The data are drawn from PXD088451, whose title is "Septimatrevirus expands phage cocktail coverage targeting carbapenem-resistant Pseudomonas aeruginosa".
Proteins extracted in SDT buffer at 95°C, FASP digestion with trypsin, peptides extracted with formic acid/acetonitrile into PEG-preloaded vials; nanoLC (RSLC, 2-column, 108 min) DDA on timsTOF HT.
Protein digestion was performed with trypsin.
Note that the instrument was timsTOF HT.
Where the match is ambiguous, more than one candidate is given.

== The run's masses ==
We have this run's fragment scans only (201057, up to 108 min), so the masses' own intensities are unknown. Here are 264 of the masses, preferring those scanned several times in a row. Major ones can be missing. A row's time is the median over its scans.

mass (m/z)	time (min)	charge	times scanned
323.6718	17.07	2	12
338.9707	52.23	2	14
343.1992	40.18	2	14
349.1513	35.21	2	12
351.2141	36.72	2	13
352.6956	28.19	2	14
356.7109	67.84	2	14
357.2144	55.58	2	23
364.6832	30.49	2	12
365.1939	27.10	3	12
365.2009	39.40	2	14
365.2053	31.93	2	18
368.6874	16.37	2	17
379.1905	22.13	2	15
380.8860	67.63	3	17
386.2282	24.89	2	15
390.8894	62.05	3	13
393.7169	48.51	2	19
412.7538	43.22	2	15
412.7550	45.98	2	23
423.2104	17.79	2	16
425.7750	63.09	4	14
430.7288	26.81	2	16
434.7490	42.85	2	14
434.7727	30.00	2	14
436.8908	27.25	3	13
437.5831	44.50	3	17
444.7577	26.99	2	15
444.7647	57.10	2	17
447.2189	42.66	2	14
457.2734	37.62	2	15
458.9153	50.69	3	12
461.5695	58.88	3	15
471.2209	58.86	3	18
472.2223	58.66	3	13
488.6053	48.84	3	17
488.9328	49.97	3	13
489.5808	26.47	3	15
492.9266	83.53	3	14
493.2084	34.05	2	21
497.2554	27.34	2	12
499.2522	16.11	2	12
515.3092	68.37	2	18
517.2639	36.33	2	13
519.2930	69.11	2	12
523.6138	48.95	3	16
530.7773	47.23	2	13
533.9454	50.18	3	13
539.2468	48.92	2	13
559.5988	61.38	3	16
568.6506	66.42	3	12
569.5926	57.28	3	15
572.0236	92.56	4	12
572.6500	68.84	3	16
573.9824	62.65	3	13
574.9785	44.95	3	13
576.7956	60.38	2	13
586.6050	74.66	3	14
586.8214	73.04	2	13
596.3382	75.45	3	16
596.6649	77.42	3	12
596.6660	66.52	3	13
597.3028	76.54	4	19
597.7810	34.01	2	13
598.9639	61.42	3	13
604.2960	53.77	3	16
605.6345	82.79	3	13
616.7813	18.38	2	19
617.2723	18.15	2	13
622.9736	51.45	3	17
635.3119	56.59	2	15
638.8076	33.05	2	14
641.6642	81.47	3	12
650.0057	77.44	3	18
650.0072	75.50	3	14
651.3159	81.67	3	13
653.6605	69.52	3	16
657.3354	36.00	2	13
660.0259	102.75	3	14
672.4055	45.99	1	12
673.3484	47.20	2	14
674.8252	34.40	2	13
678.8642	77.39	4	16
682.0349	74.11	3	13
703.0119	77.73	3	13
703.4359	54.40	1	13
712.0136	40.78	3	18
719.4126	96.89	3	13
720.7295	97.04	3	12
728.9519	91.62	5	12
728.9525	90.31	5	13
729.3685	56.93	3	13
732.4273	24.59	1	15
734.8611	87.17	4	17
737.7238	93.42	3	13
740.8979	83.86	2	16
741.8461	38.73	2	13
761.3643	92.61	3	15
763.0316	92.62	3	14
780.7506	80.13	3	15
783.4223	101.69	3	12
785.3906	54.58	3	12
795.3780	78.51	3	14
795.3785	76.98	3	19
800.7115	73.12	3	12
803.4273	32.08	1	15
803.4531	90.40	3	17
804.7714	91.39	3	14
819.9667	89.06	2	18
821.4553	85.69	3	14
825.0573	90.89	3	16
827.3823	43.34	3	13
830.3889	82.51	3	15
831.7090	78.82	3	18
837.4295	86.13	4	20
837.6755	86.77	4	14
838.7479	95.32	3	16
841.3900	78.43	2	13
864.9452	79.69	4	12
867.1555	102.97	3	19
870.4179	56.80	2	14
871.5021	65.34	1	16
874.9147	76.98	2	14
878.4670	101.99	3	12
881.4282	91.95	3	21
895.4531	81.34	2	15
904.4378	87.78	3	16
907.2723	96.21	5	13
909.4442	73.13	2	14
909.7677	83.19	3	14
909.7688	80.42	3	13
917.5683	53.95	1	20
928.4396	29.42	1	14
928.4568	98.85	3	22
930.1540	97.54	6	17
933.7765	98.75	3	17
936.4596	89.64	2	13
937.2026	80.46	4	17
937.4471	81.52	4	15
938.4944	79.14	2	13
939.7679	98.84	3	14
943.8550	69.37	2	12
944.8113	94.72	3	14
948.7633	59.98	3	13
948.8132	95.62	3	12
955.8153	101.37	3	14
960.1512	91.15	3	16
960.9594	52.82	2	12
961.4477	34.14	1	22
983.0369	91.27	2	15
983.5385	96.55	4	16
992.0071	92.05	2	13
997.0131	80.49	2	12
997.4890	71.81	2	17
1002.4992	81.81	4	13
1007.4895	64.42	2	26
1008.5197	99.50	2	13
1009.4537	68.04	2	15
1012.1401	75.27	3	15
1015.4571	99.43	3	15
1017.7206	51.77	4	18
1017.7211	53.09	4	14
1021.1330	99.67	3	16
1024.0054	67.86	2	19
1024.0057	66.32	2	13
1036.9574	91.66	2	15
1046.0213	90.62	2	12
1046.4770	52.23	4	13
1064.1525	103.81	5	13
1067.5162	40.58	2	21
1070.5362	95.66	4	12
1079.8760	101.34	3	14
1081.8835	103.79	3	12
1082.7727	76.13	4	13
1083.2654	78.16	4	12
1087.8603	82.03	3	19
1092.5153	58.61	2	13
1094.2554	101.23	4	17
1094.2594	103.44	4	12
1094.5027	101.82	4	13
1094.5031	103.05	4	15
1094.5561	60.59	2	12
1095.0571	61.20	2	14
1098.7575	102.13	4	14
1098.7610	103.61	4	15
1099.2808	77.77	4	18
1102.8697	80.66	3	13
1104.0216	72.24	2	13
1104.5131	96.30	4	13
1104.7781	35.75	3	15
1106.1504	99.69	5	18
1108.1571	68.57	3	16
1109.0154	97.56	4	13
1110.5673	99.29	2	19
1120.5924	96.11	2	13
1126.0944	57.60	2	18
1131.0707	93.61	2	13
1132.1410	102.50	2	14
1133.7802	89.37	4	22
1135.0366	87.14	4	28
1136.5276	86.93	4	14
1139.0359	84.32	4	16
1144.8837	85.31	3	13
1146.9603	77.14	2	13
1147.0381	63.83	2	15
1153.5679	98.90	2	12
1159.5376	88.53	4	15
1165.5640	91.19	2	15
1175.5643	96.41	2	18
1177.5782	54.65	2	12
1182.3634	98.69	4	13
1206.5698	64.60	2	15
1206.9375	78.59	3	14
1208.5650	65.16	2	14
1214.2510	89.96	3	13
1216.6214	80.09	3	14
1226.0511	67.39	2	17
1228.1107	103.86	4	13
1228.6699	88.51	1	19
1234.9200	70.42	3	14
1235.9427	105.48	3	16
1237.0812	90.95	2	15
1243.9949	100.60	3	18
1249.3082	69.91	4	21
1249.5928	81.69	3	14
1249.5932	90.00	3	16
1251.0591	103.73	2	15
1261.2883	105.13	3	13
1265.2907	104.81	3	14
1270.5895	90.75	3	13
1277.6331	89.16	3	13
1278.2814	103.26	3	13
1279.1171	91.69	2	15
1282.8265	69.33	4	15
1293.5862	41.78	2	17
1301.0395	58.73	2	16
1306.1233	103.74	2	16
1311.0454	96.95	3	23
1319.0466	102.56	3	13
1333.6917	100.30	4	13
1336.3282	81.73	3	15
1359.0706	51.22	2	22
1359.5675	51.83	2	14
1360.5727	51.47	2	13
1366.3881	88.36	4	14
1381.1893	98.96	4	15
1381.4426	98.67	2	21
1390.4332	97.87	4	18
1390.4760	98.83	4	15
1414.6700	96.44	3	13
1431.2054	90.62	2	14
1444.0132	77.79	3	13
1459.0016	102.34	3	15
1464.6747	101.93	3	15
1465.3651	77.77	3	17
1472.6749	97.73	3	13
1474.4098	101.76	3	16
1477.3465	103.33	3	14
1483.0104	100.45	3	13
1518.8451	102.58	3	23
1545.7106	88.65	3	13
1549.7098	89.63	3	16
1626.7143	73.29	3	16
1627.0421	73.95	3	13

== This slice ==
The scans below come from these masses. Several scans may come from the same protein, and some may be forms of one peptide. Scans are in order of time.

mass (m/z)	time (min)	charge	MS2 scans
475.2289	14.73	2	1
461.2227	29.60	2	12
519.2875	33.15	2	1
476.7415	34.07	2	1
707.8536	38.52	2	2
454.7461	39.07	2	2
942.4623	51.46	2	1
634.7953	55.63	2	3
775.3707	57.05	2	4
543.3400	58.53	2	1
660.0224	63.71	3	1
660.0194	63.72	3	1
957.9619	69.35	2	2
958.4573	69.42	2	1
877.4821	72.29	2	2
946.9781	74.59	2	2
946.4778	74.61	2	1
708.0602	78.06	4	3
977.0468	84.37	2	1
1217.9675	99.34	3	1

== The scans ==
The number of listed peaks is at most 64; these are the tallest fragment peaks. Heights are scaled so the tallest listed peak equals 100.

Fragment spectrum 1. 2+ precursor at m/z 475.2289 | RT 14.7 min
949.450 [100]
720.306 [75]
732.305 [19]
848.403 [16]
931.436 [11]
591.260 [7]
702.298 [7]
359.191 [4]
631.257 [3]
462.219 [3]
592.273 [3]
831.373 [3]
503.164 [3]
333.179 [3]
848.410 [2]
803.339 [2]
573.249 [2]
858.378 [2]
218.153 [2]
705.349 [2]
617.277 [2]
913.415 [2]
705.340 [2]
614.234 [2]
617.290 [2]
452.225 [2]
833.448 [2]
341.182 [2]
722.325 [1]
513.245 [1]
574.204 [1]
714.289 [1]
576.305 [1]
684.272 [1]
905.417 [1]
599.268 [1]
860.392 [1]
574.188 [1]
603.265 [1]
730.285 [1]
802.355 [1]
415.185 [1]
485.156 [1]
Ranked matches:
#1 TKEEEDAK - 0.99
Annotation: 218.153 -> y2+, 333.179 -> y3+, 341.182 -> b3-H2O+, 359.191 -> b3+, 462.219 -> y4+, 503.164 -> int(EEED), 573.249 -> y5-H2O+, 591.260 -> y5+, 599.268 -> b5-H2O+, 617.277 -> b5+, 702.298 -> y6-H2O+, 714.289 -> b6-H2O+, 720.306 -> y6+, 732.305 -> b6+, 803.339 -> b7+, 831.373 -> y7-NH3+, 848.403 -> y7+, 949.450 -> parent+

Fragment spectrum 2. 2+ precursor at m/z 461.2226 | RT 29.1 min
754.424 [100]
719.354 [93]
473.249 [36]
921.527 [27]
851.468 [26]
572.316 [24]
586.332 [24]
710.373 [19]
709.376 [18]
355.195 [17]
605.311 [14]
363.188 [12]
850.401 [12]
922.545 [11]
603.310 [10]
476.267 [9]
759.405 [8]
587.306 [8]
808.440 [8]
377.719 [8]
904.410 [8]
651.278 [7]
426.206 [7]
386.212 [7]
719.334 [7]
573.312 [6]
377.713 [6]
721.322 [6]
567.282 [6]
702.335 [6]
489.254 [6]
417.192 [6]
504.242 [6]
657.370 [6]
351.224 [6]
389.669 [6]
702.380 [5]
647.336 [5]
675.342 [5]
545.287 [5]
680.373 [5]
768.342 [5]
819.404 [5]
Ranked matches:
#1 AMNELSEK - 0.99
Annotation: 363.188 -> y3+, 417.192 -> y7-NH3++, 476.267 -> y4+, 587.306 -> y5-H2O+, 605.311 -> y5+, 702.335 -> y6-NH3+, 719.354 -> y6+, 850.401 -> y7+

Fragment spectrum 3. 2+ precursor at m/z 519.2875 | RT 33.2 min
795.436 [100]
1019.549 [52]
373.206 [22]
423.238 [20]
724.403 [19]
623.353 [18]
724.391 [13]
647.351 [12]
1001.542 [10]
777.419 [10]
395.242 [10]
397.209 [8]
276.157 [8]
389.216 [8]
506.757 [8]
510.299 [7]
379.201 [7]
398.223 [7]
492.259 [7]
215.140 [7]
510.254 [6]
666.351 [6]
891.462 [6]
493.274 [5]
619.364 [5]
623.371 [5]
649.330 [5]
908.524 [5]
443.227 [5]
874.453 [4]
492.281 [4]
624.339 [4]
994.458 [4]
Ranked matches:
#1 EIATLHPEK - 0.99
Annotation: 215.140 -> a2+, 276.157 -> y2+, 373.206 -> y3+, 389.216 -> y7-H2O++, 397.209 -> b4-H2O+, 398.223 -> y7++, 423.238 -> int(ATLH), 492.259 -> y4-H2O+, 510.299 -> b5-H2O+, 623.353 -> y5+, 647.351 -> b6-H2O+, 724.403 -> y6+, 795.436 -> y7+, 891.462 -> b8+, 908.524 -> y8+

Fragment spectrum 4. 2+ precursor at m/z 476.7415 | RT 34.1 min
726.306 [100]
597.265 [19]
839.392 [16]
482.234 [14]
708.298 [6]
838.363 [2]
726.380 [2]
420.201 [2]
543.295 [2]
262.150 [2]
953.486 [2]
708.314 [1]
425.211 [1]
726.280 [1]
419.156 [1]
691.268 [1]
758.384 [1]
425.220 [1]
Ranked matches:
#1 LIEDGYSR - 0.99
Annotation: 262.150 -> y2+, 420.201 -> y7++, 425.211 -> y3+, 482.234 -> y4+, 597.265 -> y5+, 708.298 -> y6-H2O+, 726.306 -> y6+, 839.392 -> y7+

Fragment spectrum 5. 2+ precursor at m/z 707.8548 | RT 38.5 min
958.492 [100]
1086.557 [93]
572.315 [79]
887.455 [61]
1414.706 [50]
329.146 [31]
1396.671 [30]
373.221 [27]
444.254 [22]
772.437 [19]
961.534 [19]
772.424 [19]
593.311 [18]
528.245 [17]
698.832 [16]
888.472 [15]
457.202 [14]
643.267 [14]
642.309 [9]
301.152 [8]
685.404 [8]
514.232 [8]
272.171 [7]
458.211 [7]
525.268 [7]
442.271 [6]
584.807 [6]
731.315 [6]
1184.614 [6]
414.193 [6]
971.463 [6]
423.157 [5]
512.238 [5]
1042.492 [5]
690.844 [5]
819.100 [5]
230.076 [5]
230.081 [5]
Ranked matches:
#1 NDVQADSLQATPR - 0.99
Annotation: 230.076 -> b2+, 272.171 -> y2+, 301.152 -> a3+, 329.146 -> b3+, 373.221 -> y3+, 444.254 -> y4+, 457.202 -> b4+, 528.245 -> b5+, 572.315 -> y5+, 584.807 -> y11-NH3++, 593.311 -> y11++, 642.309 -> y12-NH3++, 643.267 -> b6+, 685.404 -> y6+, 698.832 -> parent-H2O++, 772.437 -> y7+, 887.455 -> y8+, 958.492 -> y9+, 1042.492 -> b10+, 1086.557 -> y10+

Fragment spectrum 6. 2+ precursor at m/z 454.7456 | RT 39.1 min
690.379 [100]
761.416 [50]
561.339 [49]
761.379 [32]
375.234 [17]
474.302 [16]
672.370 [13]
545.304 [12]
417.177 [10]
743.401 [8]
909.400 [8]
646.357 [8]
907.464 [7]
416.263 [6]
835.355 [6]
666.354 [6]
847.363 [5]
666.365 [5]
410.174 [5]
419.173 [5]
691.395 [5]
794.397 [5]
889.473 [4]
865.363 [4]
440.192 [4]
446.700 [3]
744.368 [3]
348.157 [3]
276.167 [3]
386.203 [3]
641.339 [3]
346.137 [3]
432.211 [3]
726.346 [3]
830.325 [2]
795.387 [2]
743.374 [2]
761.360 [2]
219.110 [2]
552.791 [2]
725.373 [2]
Ranked matches:
#1 FAESVVTR - 0.99
Annotation: 219.110 -> b2+, 276.167 -> y2+, 348.157 -> b3+, 375.234 -> y3+, 417.177 -> b4-H2O+, 474.302 -> y4+, 561.339 -> y5+, 672.370 -> y6-H2O+, 690.379 -> y6+, 743.401 -> y7-H2O+, 761.416 -> y7+

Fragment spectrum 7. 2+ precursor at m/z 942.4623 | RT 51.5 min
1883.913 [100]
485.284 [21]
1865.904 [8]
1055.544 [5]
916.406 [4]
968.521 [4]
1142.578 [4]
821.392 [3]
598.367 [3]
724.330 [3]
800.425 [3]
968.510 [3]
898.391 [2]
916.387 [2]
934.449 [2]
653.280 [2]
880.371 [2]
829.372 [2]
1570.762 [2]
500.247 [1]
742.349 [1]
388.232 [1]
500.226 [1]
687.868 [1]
Ranked matches:
#1 ELAGEGNASSPASDIPVGGR - 0.99
Annotation: 388.232 -> y4+, 485.284 -> y5+, 500.226 -> b5+, 598.367 -> y6+, 653.280 -> b7-H2O+, 724.330 -> b8-H2O+, 742.349 -> b8+, 800.425 -> y8+, 821.392 -> y18++, 829.372 -> b9+, 898.391 -> b10-H2O+, 916.406 -> b10+, 968.521 -> y10+, 1055.544 -> y11+, 1142.578 -> y12+, 1570.762 -> y17+, 1883.913 -> parent+

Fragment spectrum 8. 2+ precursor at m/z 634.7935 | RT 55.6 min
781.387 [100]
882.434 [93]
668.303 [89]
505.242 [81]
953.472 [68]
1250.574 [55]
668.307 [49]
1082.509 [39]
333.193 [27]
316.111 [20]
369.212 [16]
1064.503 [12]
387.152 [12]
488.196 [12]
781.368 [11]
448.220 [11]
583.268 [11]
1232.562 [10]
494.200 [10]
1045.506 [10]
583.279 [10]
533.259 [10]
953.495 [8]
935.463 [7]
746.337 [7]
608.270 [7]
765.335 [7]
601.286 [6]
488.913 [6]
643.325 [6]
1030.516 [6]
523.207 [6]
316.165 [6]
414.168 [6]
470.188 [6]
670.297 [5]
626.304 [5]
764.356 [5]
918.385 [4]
Ranked matches:
#1 GEEATLYGDWK - 0.99
Annotation: 316.111 -> b3+, 316.165 -> y2-NH3+, 333.193 -> y2+, 387.152 -> b4+, 448.220 -> y3+, 470.188 -> b5-H2O+, 488.196 -> b5+, 505.242 -> y4+, 583.268 -> b6-H2O+, 601.286 -> b6+, 668.303 -> y5+, 746.337 -> b7-H2O+, 764.356 -> b7+, 781.387 -> y6+, 882.434 -> y7+, 918.385 -> b9-H2O+, 935.463 -> y8-H2O+, 953.472 -> y8+, 1064.503 -> y9-H2O+, 1082.509 -> y9+

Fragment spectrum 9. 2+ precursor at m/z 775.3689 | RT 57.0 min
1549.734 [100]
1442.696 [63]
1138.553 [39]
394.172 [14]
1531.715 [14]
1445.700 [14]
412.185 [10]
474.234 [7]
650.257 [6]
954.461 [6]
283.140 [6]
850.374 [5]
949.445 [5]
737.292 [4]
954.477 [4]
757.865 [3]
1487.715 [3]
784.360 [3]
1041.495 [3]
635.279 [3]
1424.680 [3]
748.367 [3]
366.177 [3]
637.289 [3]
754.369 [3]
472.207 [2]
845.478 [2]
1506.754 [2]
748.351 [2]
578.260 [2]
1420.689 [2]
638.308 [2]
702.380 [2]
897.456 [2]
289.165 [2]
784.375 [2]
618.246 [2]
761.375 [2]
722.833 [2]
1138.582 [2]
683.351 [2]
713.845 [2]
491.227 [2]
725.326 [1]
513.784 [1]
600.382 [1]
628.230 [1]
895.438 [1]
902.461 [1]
Ranked matches:
#1 EPGQPSGLFYSPDR - 0.99
Annotation: 283.140 -> int(PGQ), 394.172 -> b4-H2O+, 412.185 -> b4+, 474.234 -> y4+, 491.227 -> b5-H2O+, 578.260 -> b6-H2O+, 635.279 -> b7-H2O+, 637.289 -> y5+, 748.367 -> b8-H2O+, 784.360 -> y6+, 895.438 -> b9-H2O+, 897.456 -> y7+, 954.461 -> y8+, 1041.495 -> y9+, 1138.553 -> y10+, 1420.689 -> y13+, 1549.734 -> parent+

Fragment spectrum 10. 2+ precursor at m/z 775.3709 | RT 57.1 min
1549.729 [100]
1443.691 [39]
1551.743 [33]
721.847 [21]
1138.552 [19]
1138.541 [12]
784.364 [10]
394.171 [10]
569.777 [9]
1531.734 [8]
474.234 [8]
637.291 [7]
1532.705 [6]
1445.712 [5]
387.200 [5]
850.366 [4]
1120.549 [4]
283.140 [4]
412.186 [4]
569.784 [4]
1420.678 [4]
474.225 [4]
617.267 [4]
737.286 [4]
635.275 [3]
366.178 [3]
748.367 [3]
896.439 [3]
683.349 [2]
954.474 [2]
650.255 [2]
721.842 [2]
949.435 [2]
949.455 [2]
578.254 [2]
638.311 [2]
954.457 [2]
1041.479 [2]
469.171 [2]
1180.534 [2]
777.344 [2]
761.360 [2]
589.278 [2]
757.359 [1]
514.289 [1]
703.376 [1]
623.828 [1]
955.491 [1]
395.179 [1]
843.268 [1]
The same precursor as scan 9 and at about the same time. The peaks in common include scan 9's b4+, y4+, y5+, y6+, y8+, y10+ and y13+.
Ranked matches:
#1 EPGQPSGLFYSPDR - 0.99
Annotation: 283.140 -> int(PGQ), 387.200 -> y3+, 394.171 -> b4-H2O+, 412.186 -> b4+, 474.234 -> y4+, 569.777 -> y10++, 578.254 -> b6-H2O+, 635.275 -> b7-H2O+, 637.291 -> y5+, 748.367 -> b8-H2O+, 784.364 -> y6+, 954.474 -> y8+, 1120.549 -> y10-H2O+, 1138.552 -> y10+, 1420.678 -> y13+, 1549.729 -> parent+

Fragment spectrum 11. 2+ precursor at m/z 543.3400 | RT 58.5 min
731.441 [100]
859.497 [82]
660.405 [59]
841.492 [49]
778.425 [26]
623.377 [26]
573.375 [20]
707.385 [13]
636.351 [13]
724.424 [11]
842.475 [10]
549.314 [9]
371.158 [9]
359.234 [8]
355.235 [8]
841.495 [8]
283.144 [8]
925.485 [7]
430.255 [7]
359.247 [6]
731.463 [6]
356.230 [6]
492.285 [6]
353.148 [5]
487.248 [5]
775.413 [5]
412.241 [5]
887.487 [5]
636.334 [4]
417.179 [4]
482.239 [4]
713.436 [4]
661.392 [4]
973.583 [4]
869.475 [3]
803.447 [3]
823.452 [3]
Ranked matches:
#1 LLQASTIALR - 0.99
Annotation: 355.235 -> b3+, 359.234 -> y3+, 430.255 -> y8++, 573.375 -> y5+, 660.405 -> y6+, 713.436 -> y7-H2O+, 731.441 -> y7+, 841.492 -> y8-H2O+, 842.475 -> y8-NH3+, 859.497 -> y8+

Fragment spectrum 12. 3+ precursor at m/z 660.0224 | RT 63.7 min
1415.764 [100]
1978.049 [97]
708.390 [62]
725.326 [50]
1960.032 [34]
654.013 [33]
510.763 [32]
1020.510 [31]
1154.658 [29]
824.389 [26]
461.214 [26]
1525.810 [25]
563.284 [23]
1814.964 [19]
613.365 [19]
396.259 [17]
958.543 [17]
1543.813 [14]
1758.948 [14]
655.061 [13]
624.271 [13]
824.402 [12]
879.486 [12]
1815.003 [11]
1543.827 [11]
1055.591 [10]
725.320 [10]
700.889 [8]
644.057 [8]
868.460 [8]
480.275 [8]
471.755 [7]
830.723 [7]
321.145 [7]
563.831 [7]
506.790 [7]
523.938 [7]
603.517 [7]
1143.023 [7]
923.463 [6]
Ranked matches:
#1 YGTLQPK(+57.02)LPVVTYNDGR - 0.70
#2 anything else - 0.30
Annotation: 396.259 -> int(PK(+57.02)L), 461.214 -> y4+, 510.763 -> y9++, 563.284 -> b5+, 624.271 -> y5+, 654.013 -> parent-H2O+++, 708.390 -> y12++, 725.320 -> y6+, 824.389 -> y7+, 879.486 -> y15++, 923.463 -> y8+, 958.543 -> b8+, 1020.510 -> y9+, 1055.591 -> b9+, 1154.658 -> b10+, 1415.764 -> y12+, 1525.810 -> y13-H2O+, 1543.827 -> y13+, 1814.964 -> y16+, 1978.049 -> parent+

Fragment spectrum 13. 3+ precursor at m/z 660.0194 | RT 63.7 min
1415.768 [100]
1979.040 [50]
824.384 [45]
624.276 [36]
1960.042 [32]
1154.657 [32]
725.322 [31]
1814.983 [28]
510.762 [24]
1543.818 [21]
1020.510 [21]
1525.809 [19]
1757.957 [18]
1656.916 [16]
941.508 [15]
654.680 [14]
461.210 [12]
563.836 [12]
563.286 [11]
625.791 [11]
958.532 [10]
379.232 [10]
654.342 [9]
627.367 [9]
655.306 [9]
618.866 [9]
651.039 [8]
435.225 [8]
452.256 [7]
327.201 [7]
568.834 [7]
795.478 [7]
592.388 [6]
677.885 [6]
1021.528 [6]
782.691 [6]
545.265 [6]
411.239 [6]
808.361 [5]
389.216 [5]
Ranked matches:
#1 YGTLQPK(+57.02)LPVVTYNDGR - 0.70
#2 anything else - 0.30
Annotation: 411.239 -> int(QPK(+57.02)), 435.225 -> b4+, 461.210 -> y4+, 510.762 -> y9++, 545.265 -> b5-H2O+, 563.286 -> b5+, 568.834 -> b10-H2O++, 624.276 -> y5+, 627.367 -> b11++, 654.342 -> parent-NH3+++, 654.680 -> parent-NH3+++ isotope, 677.885 -> b12++, 725.322 -> y6+, 824.384 -> y7+, 941.508 -> b8-NH3+, 958.532 -> b8+, 1020.510 -> y9+, 1154.657 -> b10+, 1415.768 -> y12+, 1525.809 -> y13-H2O+, 1543.818 -> y13+, 1656.916 -> y14+, 1757.957 -> y15+, 1814.983 -> y16+

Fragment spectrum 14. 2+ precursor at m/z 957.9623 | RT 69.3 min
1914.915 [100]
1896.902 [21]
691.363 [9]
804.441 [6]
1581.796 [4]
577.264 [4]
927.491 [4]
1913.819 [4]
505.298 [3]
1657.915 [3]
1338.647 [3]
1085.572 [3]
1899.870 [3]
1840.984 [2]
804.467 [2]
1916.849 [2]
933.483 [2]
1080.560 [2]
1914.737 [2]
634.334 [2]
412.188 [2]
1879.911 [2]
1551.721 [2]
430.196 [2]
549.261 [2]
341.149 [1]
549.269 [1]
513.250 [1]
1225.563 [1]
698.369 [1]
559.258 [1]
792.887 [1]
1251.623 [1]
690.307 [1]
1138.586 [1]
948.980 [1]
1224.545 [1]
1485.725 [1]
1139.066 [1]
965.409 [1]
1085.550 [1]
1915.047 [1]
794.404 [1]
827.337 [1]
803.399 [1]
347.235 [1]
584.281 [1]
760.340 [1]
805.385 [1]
Ranked matches:
#1 AGEATFSNGFELGEGTLSK - 0.99
Annotation: 347.235 -> y3+, 412.188 -> b5-H2O+, 430.196 -> b5+, 505.298 -> y5+, 549.269 -> a6+, 559.258 -> b6-H2O+, 577.264 -> b6+, 634.334 -> y6+, 691.363 -> y7+, 760.340 -> b8-H2O+, 804.441 -> y8+, 933.483 -> y9+, 965.409 -> b10-NH3+, 1080.560 -> y10+, 1224.545 -> b12+, 1251.623 -> y12+, 1338.647 -> y13+, 1485.725 -> y14+, 1914.915 -> parent+

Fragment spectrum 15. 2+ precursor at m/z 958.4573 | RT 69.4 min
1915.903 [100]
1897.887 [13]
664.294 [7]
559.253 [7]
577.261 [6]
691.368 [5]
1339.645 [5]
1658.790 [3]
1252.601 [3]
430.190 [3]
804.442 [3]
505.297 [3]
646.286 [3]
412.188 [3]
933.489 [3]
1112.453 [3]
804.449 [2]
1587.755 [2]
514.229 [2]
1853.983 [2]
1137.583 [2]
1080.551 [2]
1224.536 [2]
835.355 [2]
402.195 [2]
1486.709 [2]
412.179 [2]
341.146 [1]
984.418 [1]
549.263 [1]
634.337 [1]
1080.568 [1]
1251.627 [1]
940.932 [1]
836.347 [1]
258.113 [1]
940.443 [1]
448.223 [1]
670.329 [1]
Compared with scan 14, the neutral mass is about 0.99 Da heavier. The peaks in common include scan 14's b5+, b6+, y5+, y6+, y7+, y8+, y9+ and y10+. Moved by the same mass: that scan's y12+ to 1252.601, y13+ to 1339.645, y14+ to 1486.709.
Ranked matches:
#1 AGEATFSN(+0.98)GFELGEGTLSK - 0.99
Annotation: 258.113 -> b3+, 402.195 -> a5+, 412.179 -> b5-H2O+, 430.190 -> b5+, 505.297 -> y5+, 559.253 -> b6-H2O+, 577.261 -> b6+, 634.337 -> y6+, 646.286 -> b7-H2O+, 664.294 -> b7+, 670.329 -> y13++, 691.368 -> y7+, 804.449 -> y8+, 836.347 -> b9+, 933.489 -> y9+, 1080.551 -> y10+, 1112.453 -> b11+, 1137.583 -> y11+, 1252.601 -> y12+, 1339.645 -> y13+, 1486.709 -> y14+, 1587.755 -> y15+, 1658.790 -> y16+, 1915.903 -> parent+

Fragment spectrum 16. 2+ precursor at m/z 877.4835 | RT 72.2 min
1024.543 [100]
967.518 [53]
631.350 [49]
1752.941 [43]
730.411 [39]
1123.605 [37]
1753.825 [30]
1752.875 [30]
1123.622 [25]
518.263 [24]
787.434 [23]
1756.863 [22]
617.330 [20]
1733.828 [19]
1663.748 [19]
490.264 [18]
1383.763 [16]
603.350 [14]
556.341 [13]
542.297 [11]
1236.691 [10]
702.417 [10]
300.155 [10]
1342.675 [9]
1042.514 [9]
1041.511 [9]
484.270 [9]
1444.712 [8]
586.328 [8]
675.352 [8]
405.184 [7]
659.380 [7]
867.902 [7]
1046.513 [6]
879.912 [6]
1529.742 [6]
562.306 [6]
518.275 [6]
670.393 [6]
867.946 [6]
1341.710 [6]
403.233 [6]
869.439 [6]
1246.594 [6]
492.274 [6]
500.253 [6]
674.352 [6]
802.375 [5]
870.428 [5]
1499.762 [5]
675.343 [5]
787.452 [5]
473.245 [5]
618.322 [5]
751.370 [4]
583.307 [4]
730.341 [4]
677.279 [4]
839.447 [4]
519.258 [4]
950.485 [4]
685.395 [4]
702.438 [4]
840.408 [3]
Ranked matches:
#1 LDAAFIVGPAENPAIQK - 0.65
#2 LDAAFLVGPAENPAIQK - 0.30
I/L variants: identical fragment masses.
Annotation (first sequence): 300.155 -> b3+, 403.233 -> int(AAFI), 484.270 -> y9++, 490.264 -> a5+, 500.253 -> b5-H2O+, 518.263 -> b5+, 556.341 -> y5+, 562.306 -> y11++, 603.350 -> a6+, 631.350 -> b6+, 670.393 -> y6+, 702.417 -> a7+, 730.411 -> b7+, 787.434 -> b8+, 950.485 -> y9-NH3+, 967.518 -> y9+, 1024.543 -> y10+, 1123.605 -> y11+, 1236.691 -> y12+, 1383.763 -> y13+

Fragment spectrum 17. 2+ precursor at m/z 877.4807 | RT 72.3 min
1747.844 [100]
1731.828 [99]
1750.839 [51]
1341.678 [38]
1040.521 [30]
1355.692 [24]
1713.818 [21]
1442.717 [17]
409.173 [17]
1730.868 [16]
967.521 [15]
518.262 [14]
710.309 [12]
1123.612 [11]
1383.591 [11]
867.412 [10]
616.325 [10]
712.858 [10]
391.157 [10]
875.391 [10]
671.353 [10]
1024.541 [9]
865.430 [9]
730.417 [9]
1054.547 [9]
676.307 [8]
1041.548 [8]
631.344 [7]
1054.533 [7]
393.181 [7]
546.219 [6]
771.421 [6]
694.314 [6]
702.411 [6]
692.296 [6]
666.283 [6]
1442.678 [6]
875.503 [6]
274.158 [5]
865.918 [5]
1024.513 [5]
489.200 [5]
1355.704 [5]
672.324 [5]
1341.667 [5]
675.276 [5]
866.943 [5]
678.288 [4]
Ranked matches:
#1 LDAAFIVGPAENPAIQK - 0.60
#2 LDAAFLVGPAENPAIQK - 0.30
I/L variants: identical fragment masses.
Annotation (first sequence): 518.262 -> b5+, 631.344 -> b6+, 730.417 -> b7+, 967.521 -> y9+, 1024.541 -> y10+, 1123.612 -> y11+

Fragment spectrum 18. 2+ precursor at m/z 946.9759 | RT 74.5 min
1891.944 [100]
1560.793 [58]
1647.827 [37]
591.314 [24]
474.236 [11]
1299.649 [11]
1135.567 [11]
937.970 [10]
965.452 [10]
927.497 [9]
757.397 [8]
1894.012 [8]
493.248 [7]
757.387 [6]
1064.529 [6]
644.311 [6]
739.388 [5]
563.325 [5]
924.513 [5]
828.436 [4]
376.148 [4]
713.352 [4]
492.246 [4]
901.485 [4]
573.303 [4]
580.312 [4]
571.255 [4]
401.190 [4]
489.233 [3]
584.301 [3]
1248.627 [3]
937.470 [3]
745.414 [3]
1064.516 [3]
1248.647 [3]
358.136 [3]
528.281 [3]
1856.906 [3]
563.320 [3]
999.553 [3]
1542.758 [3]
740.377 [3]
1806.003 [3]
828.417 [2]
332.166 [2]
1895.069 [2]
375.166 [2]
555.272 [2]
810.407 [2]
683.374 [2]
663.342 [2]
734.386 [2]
Ranked matches:
#1 MISPQSIAVAC(+57.02)AATGMVGK picked at isotope +1 - 0.90
Annotation: 332.166 -> b3+, 474.236 -> y5-NH3+, 644.311 -> b6+, 663.342 -> y7+, 734.386 -> y8+, 739.388 -> b7-H2O+, 740.377 -> b7-NH3+, 757.387 -> b7+, 828.436 -> b8+, 927.497 -> b9+, 937.470 -> parent-H2O++, 937.970 -> parent-NH3++, 965.452 -> y10+, 1064.529 -> y11+, 1135.567 -> y12+, 1248.647 -> y13+, 1542.758 -> y16-H2O+, 1560.793 -> y16+, 1647.827 -> y17+, 1891.944 -> parent+

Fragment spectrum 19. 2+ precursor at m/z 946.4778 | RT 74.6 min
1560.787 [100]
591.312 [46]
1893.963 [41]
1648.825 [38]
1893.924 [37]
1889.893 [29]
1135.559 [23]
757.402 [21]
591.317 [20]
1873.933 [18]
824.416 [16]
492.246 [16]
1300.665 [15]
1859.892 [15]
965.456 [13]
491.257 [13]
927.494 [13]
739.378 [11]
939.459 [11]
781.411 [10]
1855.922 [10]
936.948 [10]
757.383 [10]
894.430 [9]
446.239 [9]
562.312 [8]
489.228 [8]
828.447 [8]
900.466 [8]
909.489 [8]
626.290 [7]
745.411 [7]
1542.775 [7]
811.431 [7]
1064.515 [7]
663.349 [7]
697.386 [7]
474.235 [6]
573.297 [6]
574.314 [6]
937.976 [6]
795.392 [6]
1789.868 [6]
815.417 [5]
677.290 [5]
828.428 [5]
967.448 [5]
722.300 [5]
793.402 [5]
Ranked matches:
#1 MISPQSIAVAC(+57.02)AATGMVGK - 0.90
Annotation: 474.235 -> y5-NH3+, 491.257 -> y5+, 626.290 -> b6-H2O+, 663.349 -> y7+, 739.378 -> b7-H2O+, 757.383 -> b7+, 815.417 -> y17-H2O++, 824.416 -> y17++, 828.428 -> b8+, 894.430 -> y9+, 909.489 -> b9-H2O+, 927.494 -> b9+, 937.976 -> parent-NH3++, 965.456 -> y10+, 1064.515 -> y11+, 1135.559 -> y12+, 1542.775 -> y16-H2O+, 1560.787 -> y16+

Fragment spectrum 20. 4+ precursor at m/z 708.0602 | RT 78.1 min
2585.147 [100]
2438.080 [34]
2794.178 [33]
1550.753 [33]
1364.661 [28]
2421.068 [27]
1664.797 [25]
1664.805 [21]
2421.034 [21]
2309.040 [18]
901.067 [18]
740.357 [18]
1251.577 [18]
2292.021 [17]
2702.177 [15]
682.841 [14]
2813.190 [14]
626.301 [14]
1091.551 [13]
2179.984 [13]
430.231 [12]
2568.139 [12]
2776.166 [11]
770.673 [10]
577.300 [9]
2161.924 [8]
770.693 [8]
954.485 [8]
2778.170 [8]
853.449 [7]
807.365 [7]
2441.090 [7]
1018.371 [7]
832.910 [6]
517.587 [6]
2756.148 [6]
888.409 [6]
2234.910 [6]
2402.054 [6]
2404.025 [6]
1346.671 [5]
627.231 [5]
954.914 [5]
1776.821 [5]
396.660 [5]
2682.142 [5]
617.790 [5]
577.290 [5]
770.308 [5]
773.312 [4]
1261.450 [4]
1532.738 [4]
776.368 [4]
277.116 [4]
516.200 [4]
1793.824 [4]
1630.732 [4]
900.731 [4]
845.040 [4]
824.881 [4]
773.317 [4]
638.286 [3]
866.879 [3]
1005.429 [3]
Ranked matches:
#1 EDFEERDDENWLC(+57.02)HTLYFPGEK - 0.99
Annotation: 430.231 -> y4+, 517.587 -> y12+++, 577.300 -> y5+, 617.790 -> y10-NH3++, 626.301 -> y10++, 682.841 -> y11++, 740.357 -> y6+, 832.910 -> y13++, 853.449 -> y7+, 888.409 -> y14-H2O++, 900.731 -> y21+++, 954.485 -> y8+, 1018.371 -> b8-H2O+, 1091.551 -> y9+, 1251.577 -> y10+, 1261.450 -> b10-H2O+, 1346.671 -> y11-H2O+, 1364.661 -> y11+, 1532.738 -> y12-H2O+, 1550.753 -> y12+, 1664.797 -> y13+, 1776.821 -> y14-NH3+, 1793.824 -> y14+, 2179.984 -> y17+, 2234.910 -> b17-H2O+, 2292.021 -> y18-NH3+, 2309.040 -> y18+, 2421.034 -> y19-NH3+, 2438.080 -> y19+, 2568.139 -> y20-NH3+, 2585.147 -> y20+, 2682.142 -> y21-H2O+

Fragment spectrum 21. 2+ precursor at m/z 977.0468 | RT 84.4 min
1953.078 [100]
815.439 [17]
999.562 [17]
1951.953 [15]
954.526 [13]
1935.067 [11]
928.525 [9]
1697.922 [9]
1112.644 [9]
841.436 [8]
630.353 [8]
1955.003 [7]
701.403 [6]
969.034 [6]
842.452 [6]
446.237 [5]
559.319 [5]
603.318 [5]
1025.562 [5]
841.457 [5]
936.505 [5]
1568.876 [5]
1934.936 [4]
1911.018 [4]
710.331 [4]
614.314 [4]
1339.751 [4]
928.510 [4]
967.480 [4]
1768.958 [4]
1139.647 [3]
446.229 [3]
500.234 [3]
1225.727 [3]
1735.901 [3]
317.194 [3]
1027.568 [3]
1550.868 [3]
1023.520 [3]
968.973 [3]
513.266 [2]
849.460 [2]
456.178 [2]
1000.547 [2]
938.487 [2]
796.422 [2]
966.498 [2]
Ranked matches:
#1 AIAEQTNLLALNAAIEAAR - 0.99
Annotation: 317.194 -> y3+, 446.237 -> y4+, 513.266 -> b5+, 559.319 -> y5+, 614.314 -> b6+, 630.353 -> y6+, 701.403 -> y7+, 815.439 -> y8+, 841.436 -> b8+, 849.460 -> y16++, 928.525 -> y9+, 936.505 -> b9-H2O+, 954.526 -> b9+, 999.562 -> y10+, 1025.562 -> b10+, 1112.644 -> y11+, 1225.727 -> y12+, 1550.868 -> y15-H2O+, 1568.876 -> y15+, 1697.922 -> y16+, 1768.958 -> y17+, 1953.078 -> parent+

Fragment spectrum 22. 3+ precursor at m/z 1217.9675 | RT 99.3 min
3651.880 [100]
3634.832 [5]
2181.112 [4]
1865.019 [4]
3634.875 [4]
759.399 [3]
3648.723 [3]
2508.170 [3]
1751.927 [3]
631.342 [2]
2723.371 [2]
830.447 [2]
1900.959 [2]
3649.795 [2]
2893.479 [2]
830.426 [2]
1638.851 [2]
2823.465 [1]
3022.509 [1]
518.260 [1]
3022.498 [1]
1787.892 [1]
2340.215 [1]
Ranked matches:
#1 FSADPADPSDKVPLVVLIN(+0.98)GGSASAAEIVAGALQDQK - 0.80
#2 anything else - 0.20
Annotation: 518.260 -> y4+, 631.342 -> y5+, 759.399 -> y7+, 830.447 -> y8+, 1638.851 -> b16+, 1751.927 -> b17+, 1787.892 -> y19+, 1865.019 -> b18+, 1900.959 -> y20+, 2181.112 -> b22+, 2723.371 -> b28+, 2893.479 -> b30+, 3651.880 -> parent+

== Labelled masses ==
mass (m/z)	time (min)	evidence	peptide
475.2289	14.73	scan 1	TKEEEDAK
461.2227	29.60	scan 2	AMNELSEK
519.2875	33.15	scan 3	EIATLHPEK
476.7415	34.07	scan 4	LIEDGYSR
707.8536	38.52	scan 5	NDVQADSLQATPR
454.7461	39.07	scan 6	FAESVVTR
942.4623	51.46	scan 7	ELAGEGNASSPASDIPVGGR
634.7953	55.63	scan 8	GEEATLYGDWK
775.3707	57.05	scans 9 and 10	EPGQPSGLFYSPDR
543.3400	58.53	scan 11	LLQASTIALR
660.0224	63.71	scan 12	YGTLQPK(+57.02)LPVVTYNDGR (uncertain)
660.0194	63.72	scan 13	YGTLQPK(+57.02)LPVVTYNDGR (uncertain)
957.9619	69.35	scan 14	AGEATFSNGFELGEGTLSK
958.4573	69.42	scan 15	AGEATFSN(+0.98)GFELGEGTLSK
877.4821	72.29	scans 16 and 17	LDAAFIVGPAENPAIQK (I or L uncertain)
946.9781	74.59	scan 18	MISPQSIAVAC(+57.02)AATGMVGK picked at isotope +1
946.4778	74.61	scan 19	MISPQSIAVAC(+57.02)AATGMVGK
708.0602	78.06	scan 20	EDFEERDDENWLC(+57.02)HTLYFPGEK
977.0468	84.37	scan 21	AIAEQTNLLALNAAIEAAR
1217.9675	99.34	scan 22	FSADPADPSDKVPLVVLIN(+0.98)GGSASAAEIVAGALQDQK (uncertain)